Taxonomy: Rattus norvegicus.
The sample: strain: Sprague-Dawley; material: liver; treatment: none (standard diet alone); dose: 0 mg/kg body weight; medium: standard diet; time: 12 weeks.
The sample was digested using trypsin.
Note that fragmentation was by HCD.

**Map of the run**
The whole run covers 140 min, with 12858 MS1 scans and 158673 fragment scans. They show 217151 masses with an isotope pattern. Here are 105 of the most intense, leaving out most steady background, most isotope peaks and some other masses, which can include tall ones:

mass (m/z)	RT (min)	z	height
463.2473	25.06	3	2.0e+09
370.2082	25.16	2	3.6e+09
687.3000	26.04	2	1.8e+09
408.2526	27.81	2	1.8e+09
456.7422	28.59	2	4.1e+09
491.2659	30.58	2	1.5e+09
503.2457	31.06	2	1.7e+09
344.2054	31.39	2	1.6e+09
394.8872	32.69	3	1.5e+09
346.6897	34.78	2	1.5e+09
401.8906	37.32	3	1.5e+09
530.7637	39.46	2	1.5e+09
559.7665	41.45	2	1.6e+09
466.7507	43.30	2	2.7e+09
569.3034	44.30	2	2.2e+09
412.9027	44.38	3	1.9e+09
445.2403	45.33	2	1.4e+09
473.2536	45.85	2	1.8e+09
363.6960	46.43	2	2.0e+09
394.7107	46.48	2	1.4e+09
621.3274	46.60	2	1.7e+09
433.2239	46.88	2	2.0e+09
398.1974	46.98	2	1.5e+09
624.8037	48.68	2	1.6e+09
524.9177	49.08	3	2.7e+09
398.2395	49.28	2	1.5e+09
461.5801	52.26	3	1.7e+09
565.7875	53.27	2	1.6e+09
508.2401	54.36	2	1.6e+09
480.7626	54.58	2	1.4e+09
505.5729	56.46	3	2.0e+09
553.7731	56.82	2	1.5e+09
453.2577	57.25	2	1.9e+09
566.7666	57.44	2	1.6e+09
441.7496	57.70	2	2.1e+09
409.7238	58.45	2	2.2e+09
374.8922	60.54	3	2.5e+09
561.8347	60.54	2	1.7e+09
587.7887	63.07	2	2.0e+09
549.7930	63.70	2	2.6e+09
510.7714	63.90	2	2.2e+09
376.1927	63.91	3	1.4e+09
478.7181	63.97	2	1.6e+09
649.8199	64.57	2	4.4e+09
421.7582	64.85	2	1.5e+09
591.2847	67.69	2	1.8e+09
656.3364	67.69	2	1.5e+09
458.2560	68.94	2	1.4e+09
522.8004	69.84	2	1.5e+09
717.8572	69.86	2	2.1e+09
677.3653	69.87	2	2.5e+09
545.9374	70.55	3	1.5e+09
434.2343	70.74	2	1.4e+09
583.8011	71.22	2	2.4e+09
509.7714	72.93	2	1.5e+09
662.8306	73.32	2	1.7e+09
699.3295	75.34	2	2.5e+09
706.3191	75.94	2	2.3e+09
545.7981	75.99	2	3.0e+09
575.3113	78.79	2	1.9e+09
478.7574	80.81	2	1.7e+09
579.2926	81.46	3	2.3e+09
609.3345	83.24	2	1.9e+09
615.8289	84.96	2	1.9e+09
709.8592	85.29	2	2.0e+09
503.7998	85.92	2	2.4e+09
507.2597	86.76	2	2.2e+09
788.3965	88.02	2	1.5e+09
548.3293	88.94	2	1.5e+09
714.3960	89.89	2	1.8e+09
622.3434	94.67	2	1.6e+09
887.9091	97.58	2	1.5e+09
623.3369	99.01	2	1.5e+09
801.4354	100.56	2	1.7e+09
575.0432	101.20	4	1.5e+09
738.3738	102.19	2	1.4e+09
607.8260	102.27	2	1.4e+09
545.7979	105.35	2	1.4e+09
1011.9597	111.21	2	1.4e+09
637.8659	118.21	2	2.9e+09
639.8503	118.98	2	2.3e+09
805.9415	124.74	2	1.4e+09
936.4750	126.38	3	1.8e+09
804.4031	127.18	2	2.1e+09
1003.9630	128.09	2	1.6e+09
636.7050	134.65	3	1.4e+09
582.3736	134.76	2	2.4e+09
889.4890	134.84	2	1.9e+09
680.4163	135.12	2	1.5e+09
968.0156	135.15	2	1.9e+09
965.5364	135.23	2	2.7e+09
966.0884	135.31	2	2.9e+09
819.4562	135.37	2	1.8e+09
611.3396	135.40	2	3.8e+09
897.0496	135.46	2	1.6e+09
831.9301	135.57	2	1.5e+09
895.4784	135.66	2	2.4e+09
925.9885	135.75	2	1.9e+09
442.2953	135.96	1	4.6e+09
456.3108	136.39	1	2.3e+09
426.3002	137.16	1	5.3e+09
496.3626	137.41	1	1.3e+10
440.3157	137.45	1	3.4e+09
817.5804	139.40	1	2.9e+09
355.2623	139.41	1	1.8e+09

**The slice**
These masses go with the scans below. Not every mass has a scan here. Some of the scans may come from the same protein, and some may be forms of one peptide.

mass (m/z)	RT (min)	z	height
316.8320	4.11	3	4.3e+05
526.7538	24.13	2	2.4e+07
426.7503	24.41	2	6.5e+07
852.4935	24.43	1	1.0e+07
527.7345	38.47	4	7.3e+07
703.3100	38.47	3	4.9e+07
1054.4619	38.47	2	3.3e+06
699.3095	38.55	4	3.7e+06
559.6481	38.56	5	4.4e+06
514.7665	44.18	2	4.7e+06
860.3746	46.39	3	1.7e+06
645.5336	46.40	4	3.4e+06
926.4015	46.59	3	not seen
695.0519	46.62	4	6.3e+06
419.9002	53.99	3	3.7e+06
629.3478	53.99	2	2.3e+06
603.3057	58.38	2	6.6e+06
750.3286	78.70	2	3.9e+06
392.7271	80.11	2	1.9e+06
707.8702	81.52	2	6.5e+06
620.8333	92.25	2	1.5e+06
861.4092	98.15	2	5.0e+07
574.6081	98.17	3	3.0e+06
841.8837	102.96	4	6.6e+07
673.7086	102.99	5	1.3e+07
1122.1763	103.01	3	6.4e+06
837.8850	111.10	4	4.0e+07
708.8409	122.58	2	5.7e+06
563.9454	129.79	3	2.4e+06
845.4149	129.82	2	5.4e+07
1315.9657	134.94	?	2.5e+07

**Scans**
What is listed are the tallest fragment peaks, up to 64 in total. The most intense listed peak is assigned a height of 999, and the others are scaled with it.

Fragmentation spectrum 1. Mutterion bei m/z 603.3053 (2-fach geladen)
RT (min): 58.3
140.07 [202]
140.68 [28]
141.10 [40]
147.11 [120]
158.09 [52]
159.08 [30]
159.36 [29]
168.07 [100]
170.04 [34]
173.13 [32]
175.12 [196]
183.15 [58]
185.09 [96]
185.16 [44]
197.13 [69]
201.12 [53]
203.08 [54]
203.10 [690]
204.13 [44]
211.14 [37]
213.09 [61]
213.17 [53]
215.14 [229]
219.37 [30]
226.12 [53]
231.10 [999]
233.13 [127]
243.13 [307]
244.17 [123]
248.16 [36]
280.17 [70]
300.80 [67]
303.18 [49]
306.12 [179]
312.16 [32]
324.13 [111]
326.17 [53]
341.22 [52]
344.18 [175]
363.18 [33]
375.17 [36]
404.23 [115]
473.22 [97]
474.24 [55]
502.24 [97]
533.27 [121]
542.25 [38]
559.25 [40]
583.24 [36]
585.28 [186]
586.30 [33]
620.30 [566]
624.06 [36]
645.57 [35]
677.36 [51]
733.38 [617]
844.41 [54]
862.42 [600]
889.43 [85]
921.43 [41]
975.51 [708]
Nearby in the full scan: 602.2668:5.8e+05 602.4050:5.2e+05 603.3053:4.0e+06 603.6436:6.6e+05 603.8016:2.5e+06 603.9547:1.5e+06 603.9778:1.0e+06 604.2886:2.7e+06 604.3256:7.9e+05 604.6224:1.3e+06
Labelled peaks:
mz,ion
175.12,y1
620.30,y4
733.38,y5
862.42,y6
243.13,b2
344.18,b3
473.22,b4
158.09,y1-NH3
844.41,y6-H2O
326.17,b3-H2O
215.14,a2
Top hit: LETEIERC[+57.0215]R
Est. probability: 30%
Protein: Tetratricopeptide repeat protein 7B (Ttc7b, A0A8I6A7F1), if the peptide is right

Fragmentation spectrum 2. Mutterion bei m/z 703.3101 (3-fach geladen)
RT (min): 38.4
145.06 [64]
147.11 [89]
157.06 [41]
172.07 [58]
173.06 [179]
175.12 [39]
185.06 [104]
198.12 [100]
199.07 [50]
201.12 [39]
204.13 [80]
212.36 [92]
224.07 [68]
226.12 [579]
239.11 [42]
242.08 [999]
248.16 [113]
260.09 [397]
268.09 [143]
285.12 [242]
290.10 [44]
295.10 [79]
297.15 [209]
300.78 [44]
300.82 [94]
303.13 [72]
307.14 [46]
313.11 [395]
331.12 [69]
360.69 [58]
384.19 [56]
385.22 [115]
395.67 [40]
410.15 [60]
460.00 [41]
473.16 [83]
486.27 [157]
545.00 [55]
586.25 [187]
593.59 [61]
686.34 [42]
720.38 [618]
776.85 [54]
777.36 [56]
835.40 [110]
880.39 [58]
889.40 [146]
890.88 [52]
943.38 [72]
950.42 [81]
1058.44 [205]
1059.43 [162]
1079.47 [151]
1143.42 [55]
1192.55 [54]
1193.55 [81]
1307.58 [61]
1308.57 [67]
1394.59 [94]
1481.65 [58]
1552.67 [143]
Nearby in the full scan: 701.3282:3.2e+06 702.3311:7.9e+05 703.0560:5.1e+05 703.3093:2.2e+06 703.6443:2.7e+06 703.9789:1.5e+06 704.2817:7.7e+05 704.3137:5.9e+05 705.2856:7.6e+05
Labelled peaks:
mz,ion
147.11,y1
248.16,y2
385.22,y3
486.27,y4
720.38,y6
360.69,y6++
835.40,y7
950.42,y8
1079.47,y9
1192.55,y10
1307.58,y11
1481.65,y13
1552.67,y14
776.85,y14++
889.40,y16++
173.06,b2
260.09,b3
331.12,b4
880.39,y16-H2O++
242.08,b3-H2O
313.11,b4-H2O
145.06,a2
303.13,a4
198.12,PQ-CO internal
226.12,PQ internal
239.11,HT internal
290.10,SSD internal
297.15,APQ internal
384.19,SAPQ internal
586.25,PQASSD internal
777.36,y14++ M+1
1308.57,y11 M+1
Top hit: GDSAPQASSDLEDDPHTHTK
Est. probability: 99%
Protein: 2-oxo-4-hydroxy-4-carboxy-5-ureidoimidazoline decarboxylase (Urad, M0RCU5)

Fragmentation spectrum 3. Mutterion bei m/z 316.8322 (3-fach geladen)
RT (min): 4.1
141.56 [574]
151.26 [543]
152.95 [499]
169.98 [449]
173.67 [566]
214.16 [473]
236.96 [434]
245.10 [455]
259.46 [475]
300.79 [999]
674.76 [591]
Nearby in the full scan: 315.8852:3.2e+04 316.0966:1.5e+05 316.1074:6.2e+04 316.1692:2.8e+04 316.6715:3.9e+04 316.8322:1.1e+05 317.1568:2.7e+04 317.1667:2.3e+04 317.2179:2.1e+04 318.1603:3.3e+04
Labelled peaks: no ion series assigned
Top hit: not identified

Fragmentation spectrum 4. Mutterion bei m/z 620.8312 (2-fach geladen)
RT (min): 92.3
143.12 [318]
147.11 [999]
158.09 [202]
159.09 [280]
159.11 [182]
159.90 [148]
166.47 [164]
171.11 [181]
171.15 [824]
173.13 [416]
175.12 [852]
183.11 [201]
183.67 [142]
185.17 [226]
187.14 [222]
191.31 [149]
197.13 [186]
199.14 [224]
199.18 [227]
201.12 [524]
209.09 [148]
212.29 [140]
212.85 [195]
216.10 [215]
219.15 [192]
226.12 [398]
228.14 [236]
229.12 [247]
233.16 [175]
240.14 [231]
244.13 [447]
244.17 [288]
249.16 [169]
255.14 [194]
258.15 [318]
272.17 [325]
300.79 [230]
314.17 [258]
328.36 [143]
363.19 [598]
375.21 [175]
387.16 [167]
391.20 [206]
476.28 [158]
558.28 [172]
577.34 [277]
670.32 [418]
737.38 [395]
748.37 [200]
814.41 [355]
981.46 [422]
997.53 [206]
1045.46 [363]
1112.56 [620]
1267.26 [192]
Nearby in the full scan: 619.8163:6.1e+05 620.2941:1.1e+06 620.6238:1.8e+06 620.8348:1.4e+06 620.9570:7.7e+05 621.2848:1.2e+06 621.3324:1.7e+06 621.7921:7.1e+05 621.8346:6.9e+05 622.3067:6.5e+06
Labelled peaks:
mz,ion
147.11,y1
363.19,y3
476.28,y4
737.38,y6
997.53,y8
1112.56,y9
244.13,b2
391.20,b3
258.15,y2-H2O
226.12,b2-H2O
748.37,b6-NH3
Top hit: KDFINFISEK
Est. probability: 99%
Protein: Thioredoxin-related transmembrane protein 1 (Tmx1, A0A8I6A1Z5)

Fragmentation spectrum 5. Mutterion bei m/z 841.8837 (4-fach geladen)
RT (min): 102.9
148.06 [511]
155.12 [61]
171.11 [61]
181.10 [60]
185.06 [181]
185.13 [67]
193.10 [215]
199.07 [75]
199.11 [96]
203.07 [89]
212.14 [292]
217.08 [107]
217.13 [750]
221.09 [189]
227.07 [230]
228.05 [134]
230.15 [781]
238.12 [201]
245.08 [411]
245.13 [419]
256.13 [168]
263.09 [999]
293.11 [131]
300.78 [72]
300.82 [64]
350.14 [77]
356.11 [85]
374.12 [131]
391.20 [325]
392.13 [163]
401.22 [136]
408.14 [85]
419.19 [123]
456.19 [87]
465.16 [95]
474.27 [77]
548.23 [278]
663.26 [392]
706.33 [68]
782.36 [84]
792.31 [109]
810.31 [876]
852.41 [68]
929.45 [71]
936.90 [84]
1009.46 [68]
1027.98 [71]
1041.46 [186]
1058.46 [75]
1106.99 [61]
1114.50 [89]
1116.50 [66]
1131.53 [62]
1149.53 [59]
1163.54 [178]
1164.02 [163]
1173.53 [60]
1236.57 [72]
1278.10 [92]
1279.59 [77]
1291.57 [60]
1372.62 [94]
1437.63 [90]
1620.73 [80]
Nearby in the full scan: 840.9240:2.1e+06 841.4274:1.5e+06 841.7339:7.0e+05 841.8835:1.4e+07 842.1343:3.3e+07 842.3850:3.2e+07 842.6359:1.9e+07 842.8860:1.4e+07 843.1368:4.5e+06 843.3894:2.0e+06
Labelled peaks:
mz,ion
148.06,y1
263.09,y2
392.13,y3
810.31,y7
230.15,b2
474.27,b4
929.45,b8
782.36,b20+++
1278.10,b22++
852.41,b22+++
245.08,y2-H2O
374.12,y3-H2O
792.31,y7-H2O
212.14,b2-H2O
1164.02,b20-H2O++
171.11,PT-CO internal
181.10,PT-H2O internal
193.10,GY-CO internal
199.11,PT internal
217.13,PF-CO internal
221.09,GY internal
238.12,PTG-H2O internal
245.13,PF internal
256.13,PTG internal
293.11,YE internal
350.14,GYE internal
408.14,YED internal
419.19,PTGY internal
456.19,PWGD internal
465.16,GYED internal
548.23,PTGYE internal
663.26,PTGYED internal
Top hit: TKPFPWGDGNHTLFHNPHM[+15.9949]NPLPTGYEDE
Est. probability: 90%
Protein: Cytochrome c oxidase subunit 6A1, mitochondrial (Cox6a1, P10818)

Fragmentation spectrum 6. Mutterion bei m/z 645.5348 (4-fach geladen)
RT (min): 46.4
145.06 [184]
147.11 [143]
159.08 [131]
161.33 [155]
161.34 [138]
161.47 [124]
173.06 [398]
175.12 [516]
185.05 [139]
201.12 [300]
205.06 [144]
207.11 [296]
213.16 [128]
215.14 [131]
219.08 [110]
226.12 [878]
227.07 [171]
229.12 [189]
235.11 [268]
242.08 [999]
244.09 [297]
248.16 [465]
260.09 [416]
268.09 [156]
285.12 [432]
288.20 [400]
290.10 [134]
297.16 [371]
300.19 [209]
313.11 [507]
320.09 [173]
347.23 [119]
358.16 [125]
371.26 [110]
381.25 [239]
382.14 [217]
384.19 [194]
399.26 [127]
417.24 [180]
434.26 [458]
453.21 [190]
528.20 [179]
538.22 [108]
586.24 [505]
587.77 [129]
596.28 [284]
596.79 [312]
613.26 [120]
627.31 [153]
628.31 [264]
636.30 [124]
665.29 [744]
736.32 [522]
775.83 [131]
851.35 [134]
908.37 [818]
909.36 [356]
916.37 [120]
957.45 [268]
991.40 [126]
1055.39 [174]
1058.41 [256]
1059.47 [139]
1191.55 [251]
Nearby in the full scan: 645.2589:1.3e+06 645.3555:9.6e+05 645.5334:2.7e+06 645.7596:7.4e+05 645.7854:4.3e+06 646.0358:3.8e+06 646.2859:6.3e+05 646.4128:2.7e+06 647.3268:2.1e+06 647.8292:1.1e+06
Against scan 2, this peptide measures about 471.20 Da heavier. Recurring here: that scan's b2 and b3. Moved by the same mass, divided by the ion's charge: scan 2's y4 to 957.45 (y8 here), y6++ to 596.28 (y10++ here).
Labelled peaks:
mz,ion
957.45,y8
596.28,y10++
775.83,y13++
173.06,b2
260.09,b3
916.37,b10
244.09,y2-H2O
587.77,y10-NH3++
242.08,b3-H2O
313.11,b4-H2O
538.22,b6-H2O
145.06,a2
290.10,SSD internal
297.16,APQ internal
358.16,DLE internal
384.19,SAPQ internal
586.24,PQASSD internal
596.79,y10++ M+1
Top hit: GDSAPQASSDLEDDPHTHTKEVEN
Est. probability: 90%
Protein: 2-oxo-4-hydroxy-4-carboxy-5-ureidoimidazoline decarboxylase (Urad, M0RCU5)

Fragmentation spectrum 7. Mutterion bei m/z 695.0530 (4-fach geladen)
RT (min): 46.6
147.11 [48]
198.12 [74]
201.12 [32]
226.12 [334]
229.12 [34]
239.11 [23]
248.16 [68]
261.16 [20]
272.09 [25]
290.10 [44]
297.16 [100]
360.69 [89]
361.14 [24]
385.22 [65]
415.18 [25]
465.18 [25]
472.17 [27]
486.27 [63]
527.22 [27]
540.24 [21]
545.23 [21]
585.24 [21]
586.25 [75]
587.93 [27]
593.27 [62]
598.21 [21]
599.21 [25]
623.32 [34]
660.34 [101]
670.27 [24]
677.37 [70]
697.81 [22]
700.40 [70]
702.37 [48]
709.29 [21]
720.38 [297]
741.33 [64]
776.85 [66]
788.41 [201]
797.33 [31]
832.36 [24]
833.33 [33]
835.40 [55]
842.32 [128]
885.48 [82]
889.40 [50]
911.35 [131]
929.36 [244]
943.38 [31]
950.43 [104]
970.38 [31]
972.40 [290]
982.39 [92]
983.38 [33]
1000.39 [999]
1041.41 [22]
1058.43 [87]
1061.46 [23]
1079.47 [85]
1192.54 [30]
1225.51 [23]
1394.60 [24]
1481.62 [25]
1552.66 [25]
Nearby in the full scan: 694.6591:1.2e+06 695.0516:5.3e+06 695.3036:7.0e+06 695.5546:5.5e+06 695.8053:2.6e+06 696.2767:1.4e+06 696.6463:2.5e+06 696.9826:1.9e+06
Against scan 2, the neutral mass is about 669.27 Da heavier. The peaks in common include that scan's y6++, y7, y8, y9, y10, y13, y14++ and y16++. Moved by the same mass: scan 2's b2 to 842.32 (b8 here), b3 to 929.36 (b9 here), b4 to 1000.39 (b10 here).
Labelled peaks:
mz,ion
147.11,y1
248.16,y2
385.22,y3
486.27,y4
623.32,y5
720.38,y6
360.69,y6++
835.40,y7
950.43,y8
1079.47,y9
540.24,y9++
1192.54,y10
1394.60,y12
697.81,y12++
1481.62,y13
741.33,y13++
776.85,y14++
889.40,y16++
593.27,y16+++
670.27,b6
842.32,b8
929.36,b9
465.18,b9++
1000.39,b10
1225.51,b12
702.37,y6-H2O
1061.46,y9-H2O
832.36,y15-NH3++
709.29,b7-H2O
911.35,b9-H2O
982.39,b10-H2O
983.38,b10-NH3
972.40,a10
198.12,PQ-CO internal
201.12,DL-CO internal
226.12,PQ internal
229.12,DL internal
239.11,HT internal
272.09,SSD-H2O internal
290.10,SSD internal
297.16,APQ internal
586.25,PQASSD internal
Top hit: [-17.0265]-QDASERGDSAPQASSDLEDDPHTHTK
Est. probability: 99%
Protein: 2-oxo-4-hydroxy-4-carboxy-5-ureidoimidazoline decarboxylase (Urad, M0RCU5)

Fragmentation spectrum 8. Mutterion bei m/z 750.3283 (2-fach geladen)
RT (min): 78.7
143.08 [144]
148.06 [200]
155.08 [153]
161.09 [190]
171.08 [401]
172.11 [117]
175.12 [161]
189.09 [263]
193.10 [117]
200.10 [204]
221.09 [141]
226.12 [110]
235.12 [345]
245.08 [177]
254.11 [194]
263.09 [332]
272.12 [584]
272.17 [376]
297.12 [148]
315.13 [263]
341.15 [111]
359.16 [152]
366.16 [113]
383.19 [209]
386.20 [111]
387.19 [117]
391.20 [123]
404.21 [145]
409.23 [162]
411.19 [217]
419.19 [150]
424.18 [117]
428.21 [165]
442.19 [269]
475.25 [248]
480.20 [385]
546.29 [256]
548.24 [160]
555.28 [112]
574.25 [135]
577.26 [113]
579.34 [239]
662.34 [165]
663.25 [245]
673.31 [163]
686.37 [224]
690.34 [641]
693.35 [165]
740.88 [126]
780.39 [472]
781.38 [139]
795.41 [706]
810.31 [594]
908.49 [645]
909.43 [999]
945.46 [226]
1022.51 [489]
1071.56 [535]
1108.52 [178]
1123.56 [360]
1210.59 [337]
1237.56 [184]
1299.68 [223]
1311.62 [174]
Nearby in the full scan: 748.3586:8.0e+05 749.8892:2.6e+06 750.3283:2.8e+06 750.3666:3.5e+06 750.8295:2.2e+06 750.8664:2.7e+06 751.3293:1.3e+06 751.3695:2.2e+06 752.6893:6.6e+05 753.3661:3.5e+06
Compared with scan 5, this peptide measures about 1864.86 Da lighter. Shared peaks include scan 5's y1, y2 and y7.
Labelled peaks:
mz,ion
148.06,y1
263.09,y2
810.31,y7
235.12,b2
366.16,b3
480.20,b4
577.26,b5
690.34,b6
945.46,b9
1108.52,b10
1237.56,b11
245.08,y2-H2O
673.31,b6-NH3
662.34,a6
419.19,PTGY internal
548.24,PTGYE internal
Top hit: PHMNPLPTGYEDE
Est. probability: 99%
Protein: Cytochrome c oxidase subunit 6A1, mitochondrial (Cox6a1, P10818)

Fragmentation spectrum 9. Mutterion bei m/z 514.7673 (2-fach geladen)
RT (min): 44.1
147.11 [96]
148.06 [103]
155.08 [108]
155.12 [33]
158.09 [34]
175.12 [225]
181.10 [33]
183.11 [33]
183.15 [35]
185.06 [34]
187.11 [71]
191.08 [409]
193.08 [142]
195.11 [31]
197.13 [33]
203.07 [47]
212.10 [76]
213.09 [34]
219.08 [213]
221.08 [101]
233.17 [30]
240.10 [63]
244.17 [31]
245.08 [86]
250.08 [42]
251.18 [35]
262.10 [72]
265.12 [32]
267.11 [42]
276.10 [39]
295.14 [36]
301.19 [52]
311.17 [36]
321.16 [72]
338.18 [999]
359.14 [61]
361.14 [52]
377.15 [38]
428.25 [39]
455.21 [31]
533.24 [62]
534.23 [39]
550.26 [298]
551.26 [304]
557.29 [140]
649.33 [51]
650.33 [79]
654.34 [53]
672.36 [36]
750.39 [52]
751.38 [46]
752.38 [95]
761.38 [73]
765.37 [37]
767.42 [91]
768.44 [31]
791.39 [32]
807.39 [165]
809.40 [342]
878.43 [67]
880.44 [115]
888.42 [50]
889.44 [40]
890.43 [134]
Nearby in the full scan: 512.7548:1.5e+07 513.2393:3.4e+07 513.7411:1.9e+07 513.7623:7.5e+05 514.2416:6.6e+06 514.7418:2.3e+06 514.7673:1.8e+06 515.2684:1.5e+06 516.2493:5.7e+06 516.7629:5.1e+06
Labelled peaks:
mz,ion
148.06,y1
262.10,y2
428.25,b4
557.29,b5
654.34,b6
767.42,b7
245.08,y2-NH3
455.21,y4-NH3
183.11,b2-NH3
Top hit: KAVEEPLNE
Est. probability: 90%
Protein: a variant or close relative of Isoform 2 of Leukocyte surface antigen CD47 (Cd47, P97829-2)
Likely co-fragmented peptide: M[+15.9949]AGTVPDYR [z=2] - y1 175.12, b2 219.08, b3 276.10, y2 338.18, b4 377.15, y4 550.26, y5 649.33, y7 807.39, y8 878.43

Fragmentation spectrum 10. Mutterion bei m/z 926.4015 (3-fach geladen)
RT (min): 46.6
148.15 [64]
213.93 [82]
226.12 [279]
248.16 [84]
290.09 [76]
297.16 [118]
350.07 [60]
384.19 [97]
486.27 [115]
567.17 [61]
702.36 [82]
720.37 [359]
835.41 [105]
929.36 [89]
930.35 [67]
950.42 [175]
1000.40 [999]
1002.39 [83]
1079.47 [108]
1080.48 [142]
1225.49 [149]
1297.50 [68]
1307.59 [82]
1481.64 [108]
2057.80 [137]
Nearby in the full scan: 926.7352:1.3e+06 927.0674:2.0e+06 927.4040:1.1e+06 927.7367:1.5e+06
The same neutral mass as scan 7, at another charge and at about the same time. Shared peaks include that scan's b12, y2, y4, y6, y7, y8, y9 and y13.
Labelled peaks:
mz,ion
248.16,y2
486.27,y4
720.37,y6
835.41,y7
950.42,y8
1079.47,y9
1307.59,y11
1481.64,y13
929.36,b9
1000.40,b10
1225.49,b12
2057.80,b20
702.36,y6-H2O
226.12,PQ internal
297.16,APQ internal
384.19,SAPQ internal
1080.48,y9 M+1
Top hit: [-17.0265]-QDASERGDSAPQASSDLEDDPHTHTK
Est. probability: 90%
Protein: 2-oxo-4-hydroxy-4-carboxy-5-ureidoimidazoline decarboxylase (Urad, M0RCU5)

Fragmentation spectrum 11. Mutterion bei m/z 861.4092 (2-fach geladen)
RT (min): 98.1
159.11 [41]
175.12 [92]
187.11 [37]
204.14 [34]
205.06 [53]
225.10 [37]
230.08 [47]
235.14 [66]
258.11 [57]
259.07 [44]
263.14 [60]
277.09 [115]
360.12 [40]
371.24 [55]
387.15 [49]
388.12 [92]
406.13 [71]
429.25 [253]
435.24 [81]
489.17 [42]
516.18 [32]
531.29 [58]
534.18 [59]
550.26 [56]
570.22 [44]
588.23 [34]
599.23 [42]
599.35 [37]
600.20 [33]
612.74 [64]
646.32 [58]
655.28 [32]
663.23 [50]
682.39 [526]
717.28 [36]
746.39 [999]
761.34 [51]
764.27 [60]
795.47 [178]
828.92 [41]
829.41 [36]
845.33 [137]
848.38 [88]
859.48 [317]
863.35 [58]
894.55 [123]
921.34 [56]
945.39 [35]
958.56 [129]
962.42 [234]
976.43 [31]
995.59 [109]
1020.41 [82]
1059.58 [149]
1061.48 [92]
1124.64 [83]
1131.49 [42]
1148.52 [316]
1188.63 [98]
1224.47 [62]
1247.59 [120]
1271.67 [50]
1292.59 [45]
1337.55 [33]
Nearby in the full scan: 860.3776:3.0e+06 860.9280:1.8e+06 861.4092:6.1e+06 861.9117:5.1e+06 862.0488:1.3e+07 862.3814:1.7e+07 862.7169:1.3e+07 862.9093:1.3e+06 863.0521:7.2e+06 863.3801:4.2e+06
Labelled peaks:
mz,ion
175.12,y1
435.24,y3
550.26,y4
746.39,y6
859.48,y7
958.56,y8
1059.58,y9
1188.63,y10
258.11,b3
387.15,b4
534.18,b5
663.23,b6
764.27,b7
863.35,b8
976.43,b9
371.24,y3-CH4SO
682.39,y6-CH4SO
795.47,y7-CH4SO
894.55,y8-CH4SO
995.59,y9-CH4SO
1271.67,y11-CH4SO
516.18,b5-H2O
599.23,b6-CH4SO
845.33,b8-H2O
829.41,prec-CH4SO++
388.12,EEM[+15.9949]-H2O internal
406.13,EEM[+15.9949] internal
Top hit: GAEEM[+15.9949]ETVIPVDIM[+15.9949]R
Est. probability: 99%
Protein: Parkinson disease protein 7 homolog (Park7, O88767)

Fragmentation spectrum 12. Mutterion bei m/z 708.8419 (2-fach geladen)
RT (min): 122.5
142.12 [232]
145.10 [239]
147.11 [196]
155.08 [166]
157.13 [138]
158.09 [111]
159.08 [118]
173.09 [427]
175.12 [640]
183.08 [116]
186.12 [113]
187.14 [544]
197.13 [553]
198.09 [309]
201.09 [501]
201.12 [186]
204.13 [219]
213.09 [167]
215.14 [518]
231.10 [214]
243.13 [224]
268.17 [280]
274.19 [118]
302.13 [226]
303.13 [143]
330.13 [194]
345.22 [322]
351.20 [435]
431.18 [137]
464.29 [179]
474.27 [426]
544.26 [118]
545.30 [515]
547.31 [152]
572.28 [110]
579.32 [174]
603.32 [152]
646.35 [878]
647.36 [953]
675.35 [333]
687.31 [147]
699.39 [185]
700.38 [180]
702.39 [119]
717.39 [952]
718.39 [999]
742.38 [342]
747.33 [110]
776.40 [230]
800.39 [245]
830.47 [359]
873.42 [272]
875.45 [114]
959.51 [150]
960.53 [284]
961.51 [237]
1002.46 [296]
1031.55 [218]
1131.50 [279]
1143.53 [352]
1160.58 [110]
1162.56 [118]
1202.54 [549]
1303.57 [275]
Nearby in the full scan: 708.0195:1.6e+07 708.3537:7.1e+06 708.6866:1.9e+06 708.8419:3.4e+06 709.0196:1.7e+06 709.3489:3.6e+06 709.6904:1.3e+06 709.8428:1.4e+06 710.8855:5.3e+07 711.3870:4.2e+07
Labelled peaks:
mz,ion
147.11,y1
204.13,y2
351.20,y3
464.29,y4
579.32,y5
742.38,y6
873.42,y7
1002.46,y8
1131.50,y9
1202.54,y10
215.14,b2
544.26,b5
186.12,y2-H2O
197.13,b2-H2O
268.17,b3-H2O
187.14,a2
302.13,TAE internal
330.13,AEE internal
431.18,TAEE internal
Top hit: ITAEEMYDIFGK
Est. probability: 99%
Protein: Splicing factor 3B subunit 6 (Sf3b6, A6HAJ3)
Likely co-fragmented peptide: GSASSDLELTEAELATAEAVR [z=3] - y1 175.12, y2 274.19, b4 303.13, y3 345.22, y4 474.27, y5 545.30, y6 646.35, y7 717.39, y8 830.47, y9 959.51

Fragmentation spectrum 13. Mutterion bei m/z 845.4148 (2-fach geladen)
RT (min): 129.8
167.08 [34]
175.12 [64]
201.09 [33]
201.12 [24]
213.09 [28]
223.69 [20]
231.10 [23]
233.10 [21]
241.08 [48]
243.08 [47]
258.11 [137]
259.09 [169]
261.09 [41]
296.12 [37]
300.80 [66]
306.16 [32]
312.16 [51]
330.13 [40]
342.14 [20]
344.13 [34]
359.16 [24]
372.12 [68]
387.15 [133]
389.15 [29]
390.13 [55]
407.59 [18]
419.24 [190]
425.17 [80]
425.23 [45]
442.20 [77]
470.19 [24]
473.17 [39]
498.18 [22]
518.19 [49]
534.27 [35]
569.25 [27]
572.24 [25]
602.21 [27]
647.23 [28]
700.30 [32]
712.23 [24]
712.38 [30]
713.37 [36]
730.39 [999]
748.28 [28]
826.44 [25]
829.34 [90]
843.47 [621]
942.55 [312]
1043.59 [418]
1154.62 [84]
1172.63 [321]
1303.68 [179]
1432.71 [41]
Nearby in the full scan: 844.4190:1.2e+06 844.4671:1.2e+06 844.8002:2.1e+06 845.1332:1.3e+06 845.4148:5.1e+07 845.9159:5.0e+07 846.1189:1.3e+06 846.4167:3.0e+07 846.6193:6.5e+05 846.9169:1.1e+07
Compared with scan 11, this peptide measures about 31.99 Da lighter. The peaks in common include scan 11's b3, b4 and y1.
Labelled peaks:
mz,ion
175.12,y1
306.16,y2
419.24,y3
534.27,y4
730.39,y6
843.47,y7
942.55,y8
1043.59,y9
1172.63,y10
1303.68,y11
1432.71,y12
258.11,b3
387.15,b4
518.19,b5
647.23,b6
748.28,b7
712.38,y6-H2O
713.37,y6-NH3
826.44,y7-NH3
1154.62,y10-H2O
829.34,b8-H2O
359.16,a4
201.09,AE internal
201.12,TV internal
213.09,ET-H2O internal
231.10,ET internal
233.10,EM-CO internal
241.08,EE-H2O internal
243.08,EM-H2O internal
259.09,EE internal
261.09,EM internal
312.16,PVD internal
330.13,AEE internal
372.12,EEM-H2O internal
390.13,EEM internal
Top hit: GAEEMETVIPVDIMR
Est. probability: 99%
Protein: Parkinson disease protein 7 homolog (Park7, O88767)

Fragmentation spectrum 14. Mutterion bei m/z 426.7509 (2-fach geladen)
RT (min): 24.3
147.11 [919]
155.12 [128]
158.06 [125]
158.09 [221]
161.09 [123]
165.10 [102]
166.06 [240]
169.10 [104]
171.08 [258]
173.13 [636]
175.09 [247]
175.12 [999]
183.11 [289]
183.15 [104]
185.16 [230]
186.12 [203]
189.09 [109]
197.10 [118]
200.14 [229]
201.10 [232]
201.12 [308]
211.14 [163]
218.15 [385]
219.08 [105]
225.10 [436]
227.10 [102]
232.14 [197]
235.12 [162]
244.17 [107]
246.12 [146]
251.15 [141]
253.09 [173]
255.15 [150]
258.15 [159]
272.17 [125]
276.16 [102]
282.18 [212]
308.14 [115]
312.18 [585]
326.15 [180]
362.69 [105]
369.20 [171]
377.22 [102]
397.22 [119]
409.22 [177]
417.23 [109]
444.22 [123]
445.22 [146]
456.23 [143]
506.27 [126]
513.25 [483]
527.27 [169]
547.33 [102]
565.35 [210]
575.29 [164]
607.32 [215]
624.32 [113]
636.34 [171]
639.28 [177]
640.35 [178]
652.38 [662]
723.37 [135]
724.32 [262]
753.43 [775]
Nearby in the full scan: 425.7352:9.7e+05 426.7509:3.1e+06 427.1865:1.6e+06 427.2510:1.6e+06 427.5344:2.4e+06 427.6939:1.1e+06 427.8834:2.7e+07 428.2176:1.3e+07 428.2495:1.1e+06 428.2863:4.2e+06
Labelled peaks:
mz,ion
147.11,y1
218.15,y2
565.35,y5
652.38,y6
753.43,y7
377.22,y7++
201.12,b2
200.14,y2-H2O
183.11,b2-H2O
173.13,a2
282.18,PLA internal
308.14,TSH-H2O internal
326.15,TSH internal
Top hit: VTSHPLAK
Est. probability: 98%
Protein: Parkinson disease protein 7 homolog (Park7, O88767)

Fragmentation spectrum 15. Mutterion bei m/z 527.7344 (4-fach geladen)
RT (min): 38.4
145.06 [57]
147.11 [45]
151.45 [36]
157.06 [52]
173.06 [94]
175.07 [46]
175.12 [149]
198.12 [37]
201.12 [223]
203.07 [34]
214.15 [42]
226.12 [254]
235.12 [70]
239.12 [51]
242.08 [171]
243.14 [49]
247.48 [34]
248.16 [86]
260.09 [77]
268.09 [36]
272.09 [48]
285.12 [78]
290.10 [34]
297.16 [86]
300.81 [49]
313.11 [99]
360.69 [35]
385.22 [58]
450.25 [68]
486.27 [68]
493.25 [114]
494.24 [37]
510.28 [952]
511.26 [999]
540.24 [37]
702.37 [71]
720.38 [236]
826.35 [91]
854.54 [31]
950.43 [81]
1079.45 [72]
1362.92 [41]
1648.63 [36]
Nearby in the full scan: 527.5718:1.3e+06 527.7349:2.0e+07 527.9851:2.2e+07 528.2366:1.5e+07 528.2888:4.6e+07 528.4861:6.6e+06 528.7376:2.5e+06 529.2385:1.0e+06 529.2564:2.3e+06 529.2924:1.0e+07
The same neutral mass as scan 2, at another charge and at about the same time. The peaks in common include that scan's b3, y1, y2, y3, y4, y6, y6++ and y8.
Labelled peaks:
mz,ion
147.11,y1
248.16,y2
385.22,y3
486.27,y4
720.38,y6
360.69,y6++
950.43,y8
540.24,y9++
173.06,b2
260.09,b3
702.37,y6-H2O
242.08,b3-H2O
313.11,b4-H2O
145.06,a2
272.09,SSD-H2O internal
290.10,SSD internal
297.16,APQ internal
Top hit: GDSAPQASSDLEDDPHTHTK
Est. probability: 90%
Protein: 2-oxo-4-hydroxy-4-carboxy-5-ureidoimidazoline decarboxylase (Urad, M0RCU5)

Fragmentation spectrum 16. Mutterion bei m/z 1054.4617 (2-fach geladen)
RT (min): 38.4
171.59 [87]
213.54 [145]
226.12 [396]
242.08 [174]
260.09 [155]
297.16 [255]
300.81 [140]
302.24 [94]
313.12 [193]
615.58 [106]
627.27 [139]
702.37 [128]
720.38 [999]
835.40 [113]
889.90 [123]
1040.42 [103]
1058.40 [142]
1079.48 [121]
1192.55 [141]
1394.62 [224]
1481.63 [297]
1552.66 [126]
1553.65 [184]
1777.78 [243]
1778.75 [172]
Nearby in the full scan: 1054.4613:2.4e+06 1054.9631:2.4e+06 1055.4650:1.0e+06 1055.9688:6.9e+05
Same neutral mass as scan 2, in a different charge state and at about the same time. The peaks in common include scan 2's b3, y6, y7, y9, y10, y13 and y14.
Labelled peaks:
mz,ion
720.38,y6
835.40,y7
1079.48,y9
1192.55,y10
1394.62,y12
1481.63,y13
1552.66,y14
1777.78,y16
260.09,b3
627.27,b7
702.37,y6-H2O
242.08,b3-H2O
313.12,b4-H2O
226.12,PQ internal
297.16,APQ internal
1553.65,y14 M+1
Top hit: GDSAPQASSDLEDDPHTHTK
Est. probability: 90%
Protein: 2-oxo-4-hydroxy-4-carboxy-5-ureidoimidazoline decarboxylase (Urad, M0RCU5)

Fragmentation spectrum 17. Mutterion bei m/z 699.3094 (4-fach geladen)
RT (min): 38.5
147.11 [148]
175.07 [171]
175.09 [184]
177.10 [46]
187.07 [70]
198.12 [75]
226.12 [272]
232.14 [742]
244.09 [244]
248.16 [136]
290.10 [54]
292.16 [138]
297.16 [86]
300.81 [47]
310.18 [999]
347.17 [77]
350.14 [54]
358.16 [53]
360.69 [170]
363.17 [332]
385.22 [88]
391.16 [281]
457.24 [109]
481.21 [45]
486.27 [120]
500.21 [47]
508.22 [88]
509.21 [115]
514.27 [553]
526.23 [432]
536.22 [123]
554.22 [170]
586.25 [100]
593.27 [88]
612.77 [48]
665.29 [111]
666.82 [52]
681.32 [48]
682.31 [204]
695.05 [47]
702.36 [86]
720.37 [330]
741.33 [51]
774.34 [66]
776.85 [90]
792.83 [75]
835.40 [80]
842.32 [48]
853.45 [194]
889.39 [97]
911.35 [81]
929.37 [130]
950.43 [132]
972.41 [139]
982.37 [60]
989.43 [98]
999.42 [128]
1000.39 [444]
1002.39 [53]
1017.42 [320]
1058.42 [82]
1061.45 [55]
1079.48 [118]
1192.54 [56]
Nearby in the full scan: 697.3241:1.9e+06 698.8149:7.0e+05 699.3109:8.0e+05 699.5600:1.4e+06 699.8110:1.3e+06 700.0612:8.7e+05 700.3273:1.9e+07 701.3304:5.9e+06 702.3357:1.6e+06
Compared with scan 7, the neutral mass is about 17.03 Da heavier. Shared peaks include scan 7's y7, y8, y9, y10, y13++, y14++, y16++ and y16+++. Shifted by that mass: scan 7's b10 to 1017.42.
Labelled peaks:
mz,ion
147.11,y1
248.16,y2
385.22,y3
486.27,y4
720.37,y6
360.69,y6++
835.40,y7
950.43,y8
1079.48,y9
1192.54,y10
741.33,y13++
776.85,y14++
889.39,y16++
593.27,y16+++
244.09,b2
1017.42,b10
702.36,y6-H2O
1061.45,y9-H2O
842.32,b8-NH3
929.37,b9-NH3
999.42,b10-H2O
1000.39,b10-NH3
500.21,b10-H2O++
612.77,b12-H2O++
792.83,b16-H2O++
989.43,a10
695.05,prec-NH3++++
290.10,SSD internal
297.16,APQ internal
358.16,DLE internal
586.25,PQASSD internal
Top hit: QDASERGDSAPQASSDLEDDPHTHTK
Est. probability: 99%
Protein: 2-oxo-4-hydroxy-4-carboxy-5-ureidoimidazoline decarboxylase (Urad, M0RCU5)

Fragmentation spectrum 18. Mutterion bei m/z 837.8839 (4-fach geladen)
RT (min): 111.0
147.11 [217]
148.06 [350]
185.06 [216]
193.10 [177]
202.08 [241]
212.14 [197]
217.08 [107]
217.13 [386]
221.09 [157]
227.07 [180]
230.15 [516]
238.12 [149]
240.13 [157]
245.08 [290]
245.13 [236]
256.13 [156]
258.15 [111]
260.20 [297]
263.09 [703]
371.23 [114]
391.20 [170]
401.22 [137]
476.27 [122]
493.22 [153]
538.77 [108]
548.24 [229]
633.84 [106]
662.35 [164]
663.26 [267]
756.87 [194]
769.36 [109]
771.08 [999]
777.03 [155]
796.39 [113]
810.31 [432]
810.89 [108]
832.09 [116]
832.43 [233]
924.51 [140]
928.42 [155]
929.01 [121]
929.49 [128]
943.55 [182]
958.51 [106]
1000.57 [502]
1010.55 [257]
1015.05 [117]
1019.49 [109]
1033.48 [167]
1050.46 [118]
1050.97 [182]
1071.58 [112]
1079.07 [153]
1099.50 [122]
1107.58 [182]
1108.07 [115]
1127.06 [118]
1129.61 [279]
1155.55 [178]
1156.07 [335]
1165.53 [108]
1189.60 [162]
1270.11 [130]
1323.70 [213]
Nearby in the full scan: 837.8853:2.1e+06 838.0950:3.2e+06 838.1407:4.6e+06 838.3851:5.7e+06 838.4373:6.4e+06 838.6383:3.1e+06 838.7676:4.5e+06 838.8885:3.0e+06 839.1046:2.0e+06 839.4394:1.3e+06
Compared with scan 5, this peptide measures about 16.00 Da lighter. Recurring here: scan 5's b2, y1, y2 and y7. Shifted by that mass, divided by the ion's charge: that scan's b20+++ to 777.03, b22++ to 1270.11.
Labelled peaks:
mz,ion
148.06,y1
263.09,y2
810.31,y7
230.15,b2
777.03,b20+++
1270.11,b22++
245.08,y2-H2O
212.14,b2-H2O
1099.50,b19-NH3++
238.12,PTG-H2O internal
256.13,PTG internal
548.24,PTGYE internal
Top hit: TKPFPWGDGNHTLFHNPHMNPLPTGYEDE
Est. probability: 60%
Protein: Cytochrome c oxidase subunit 6A1, mitochondrial (Cox6a1, P10818), if the peptide is right

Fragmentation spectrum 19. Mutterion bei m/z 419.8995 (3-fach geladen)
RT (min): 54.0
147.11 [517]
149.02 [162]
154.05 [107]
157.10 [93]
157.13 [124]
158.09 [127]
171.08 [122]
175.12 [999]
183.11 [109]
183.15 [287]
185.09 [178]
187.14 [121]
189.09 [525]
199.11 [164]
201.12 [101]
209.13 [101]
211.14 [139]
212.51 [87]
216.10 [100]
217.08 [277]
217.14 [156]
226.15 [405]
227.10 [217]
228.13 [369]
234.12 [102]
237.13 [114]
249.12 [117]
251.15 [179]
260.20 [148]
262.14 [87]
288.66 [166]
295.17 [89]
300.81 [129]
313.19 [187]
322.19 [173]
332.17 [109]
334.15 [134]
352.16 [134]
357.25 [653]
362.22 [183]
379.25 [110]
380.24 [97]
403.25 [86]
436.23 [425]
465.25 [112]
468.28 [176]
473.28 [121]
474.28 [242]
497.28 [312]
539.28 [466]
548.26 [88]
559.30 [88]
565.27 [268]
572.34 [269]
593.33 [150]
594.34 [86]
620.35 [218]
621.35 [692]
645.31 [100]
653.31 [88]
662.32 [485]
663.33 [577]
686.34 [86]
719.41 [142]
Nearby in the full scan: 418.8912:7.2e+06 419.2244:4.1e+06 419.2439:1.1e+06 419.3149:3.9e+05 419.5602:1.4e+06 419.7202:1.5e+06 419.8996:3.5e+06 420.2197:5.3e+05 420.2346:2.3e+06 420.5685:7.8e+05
Labelled peaks:
mz,ion
147.11,y1
260.20,y2
357.25,y3
572.34,y5
719.41,y6
226.15,b2
313.19,b3
157.10,b3++
539.28,b5
686.34,b6
468.28,y4-NH3
209.13,b2-NH3
295.17,b3-H2O
Top hit: KPSPEFSQPLK
Est. probability: 99%
Protein: Thioredoxin-related transmembrane protein 1 (Tmx1, A0A8I6A1Z5)

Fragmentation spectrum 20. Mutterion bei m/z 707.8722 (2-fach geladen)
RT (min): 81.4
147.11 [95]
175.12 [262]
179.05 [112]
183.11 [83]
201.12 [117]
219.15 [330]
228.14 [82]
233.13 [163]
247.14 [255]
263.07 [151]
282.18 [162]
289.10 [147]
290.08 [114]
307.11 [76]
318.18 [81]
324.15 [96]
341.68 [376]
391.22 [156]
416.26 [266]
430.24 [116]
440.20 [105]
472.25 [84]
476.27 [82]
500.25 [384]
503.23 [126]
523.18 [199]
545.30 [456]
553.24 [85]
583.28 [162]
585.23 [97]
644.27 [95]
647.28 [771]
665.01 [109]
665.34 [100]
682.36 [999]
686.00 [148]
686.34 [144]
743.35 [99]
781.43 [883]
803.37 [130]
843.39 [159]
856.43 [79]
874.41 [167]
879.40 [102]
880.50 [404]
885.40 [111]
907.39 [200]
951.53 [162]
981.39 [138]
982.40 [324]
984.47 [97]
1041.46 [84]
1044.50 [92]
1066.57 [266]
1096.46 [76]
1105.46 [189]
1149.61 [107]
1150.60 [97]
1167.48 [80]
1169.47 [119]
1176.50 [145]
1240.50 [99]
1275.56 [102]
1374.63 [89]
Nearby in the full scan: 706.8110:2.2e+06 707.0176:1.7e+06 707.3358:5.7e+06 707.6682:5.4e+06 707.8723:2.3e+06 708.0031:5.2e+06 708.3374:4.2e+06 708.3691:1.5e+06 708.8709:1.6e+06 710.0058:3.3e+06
Labelled peaks:
mz,ion
179.05,y1
307.11,y2
503.23,y4
803.37,y7
874.41,y8
1044.50,y10
201.12,b2
289.10,y2-H2O
290.08,y2-NH3
183.11,b2-H2O
282.18,b3-H2O
Top hit: VTVAGLAGKDPVQC[+57.0215]
Est. probability: 90%
Protein: Parkinson disease protein 7 homolog (Park7, O88767)

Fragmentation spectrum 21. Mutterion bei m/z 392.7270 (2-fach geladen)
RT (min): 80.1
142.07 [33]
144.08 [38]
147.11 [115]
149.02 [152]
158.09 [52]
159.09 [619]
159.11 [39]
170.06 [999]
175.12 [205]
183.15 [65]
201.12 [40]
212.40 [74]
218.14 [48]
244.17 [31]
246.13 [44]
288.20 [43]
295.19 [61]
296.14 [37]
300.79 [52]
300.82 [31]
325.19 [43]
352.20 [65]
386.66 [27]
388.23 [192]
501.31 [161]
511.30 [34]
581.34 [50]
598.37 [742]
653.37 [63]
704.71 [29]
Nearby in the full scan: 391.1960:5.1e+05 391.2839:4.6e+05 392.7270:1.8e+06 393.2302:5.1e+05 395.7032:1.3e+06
Labelled peaks:
mz,ion
175.12,y1
388.23,y4
501.31,y5
598.37,y6
158.09,y1-NH3
581.34,y6-NH3
159.09,immonium W
Top hit: WPLAAAR
Est. probability: 95%
Protein: Isoform 2 of Leukocyte surface antigen CD47 (Cd47, P97829-2)

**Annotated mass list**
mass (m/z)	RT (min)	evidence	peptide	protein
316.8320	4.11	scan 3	not assigned	-
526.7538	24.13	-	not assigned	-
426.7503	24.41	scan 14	VTSHPLAK	Park7
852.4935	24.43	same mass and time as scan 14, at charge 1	VTSHPLAK	Park7
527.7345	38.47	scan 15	GDSAPQASSDLEDDPHTHTK	Urad
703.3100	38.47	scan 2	GDSAPQASSDLEDDPHTHTK	Urad
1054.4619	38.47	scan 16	GDSAPQASSDLEDDPHTHTK	Urad
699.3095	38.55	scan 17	QDASERGDSAPQASSDLEDDPHTHTK	Urad
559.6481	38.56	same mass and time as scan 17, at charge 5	QDASERGDSAPQASSDLEDDPHTHTK	Urad
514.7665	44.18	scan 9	KAVEEPLNE	a variant or close relative of Cd47
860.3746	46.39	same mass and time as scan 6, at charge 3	GDSAPQASSDLEDDPHTHTKEVEN	Urad
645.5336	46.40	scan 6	GDSAPQASSDLEDDPHTHTKEVEN	Urad
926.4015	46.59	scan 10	[-17.0265]-QDASERGDSAPQASSDLEDDPHTHTK	Urad
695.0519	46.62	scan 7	[-17.0265]-QDASERGDSAPQASSDLEDDPHTHTK	Urad
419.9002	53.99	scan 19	KPSPEFSQPLK	Tmx1
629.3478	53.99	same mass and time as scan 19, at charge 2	KPSPEFSQPLK	Tmx1
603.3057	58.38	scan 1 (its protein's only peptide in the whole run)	LETEIERC[+57.0215]R (only a guess)	Ttc7b, if the peptide is right (rests on one peptide)
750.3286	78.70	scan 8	PHMNPLPTGYEDE	Cox6a1
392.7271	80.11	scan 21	WPLAAAR	Cd47
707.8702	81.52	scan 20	VTVAGLAGKDPVQC[+57.0215]	Park7
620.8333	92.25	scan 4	KDFINFISEK	Tmx1
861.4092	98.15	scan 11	GAEEM[+15.9949]ETVIPVDIM[+15.9949]R	Park7
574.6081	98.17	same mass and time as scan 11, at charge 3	GAEEM[+15.9949]ETVIPVDIM[+15.9949]R	Park7
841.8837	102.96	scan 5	TKPFPWGDGNHTLFHNPHM[+15.9949]NPLPTGYEDE	Cox6a1
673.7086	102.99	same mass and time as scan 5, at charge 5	TKPFPWGDGNHTLFHNPHM[+15.9949]NPLPTGYEDE	Cox6a1
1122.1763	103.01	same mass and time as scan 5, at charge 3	TKPFPWGDGNHTLFHNPHM[+15.9949]NPLPTGYEDE	Cox6a1
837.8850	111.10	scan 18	TKPFPWGDGNHTLFHNPHMNPLPTGYEDE (uncertain)	Cox6a1, if the peptide is right
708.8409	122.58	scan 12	ITAEEMYDIFGK	Sf3b6
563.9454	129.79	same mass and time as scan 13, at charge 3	GAEEMETVIPVDIMR	Park7
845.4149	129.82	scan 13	GAEEMETVIPVDIMR	Park7
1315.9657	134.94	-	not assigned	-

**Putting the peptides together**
- Scans 2, 6, 7, 10, 15, 16 and 17: 3 peptides of 2-oxo-4-hydroxy-4-carboxy-5-ureidoimidazoline decarboxylase (Urad, M0RCU5). These scans cover residues 185-214 of its 214 residues.
- Scans 4 and 19: 2 peptides of Thioredoxin-related transmembrane protein 1 (Tmx1, A0A8I6A1Z5). These scans cover residues 191-200 and 291-301 of its 348 residues.
- Scans 5 and 8: 2 peptides of Cytochrome c oxidase subunit 6A1, mitochondrial (Cox6a1, P10818). These scans cover residues 83-111 of its 111 residues. Scan 18 may belong here too.
- Scans 9 and 21: 2 peptides of Isoform 2 of Leukocyte surface antigen CD47 (Cd47, P97829-2) or of its close relatives.
- Scans 11, 13, 14 and 20: 3 peptides of Parkinson disease protein 7 homolog (Park7, O88767). These scans cover residues 13-27, 33-46 and 123-130 of its 189 residues.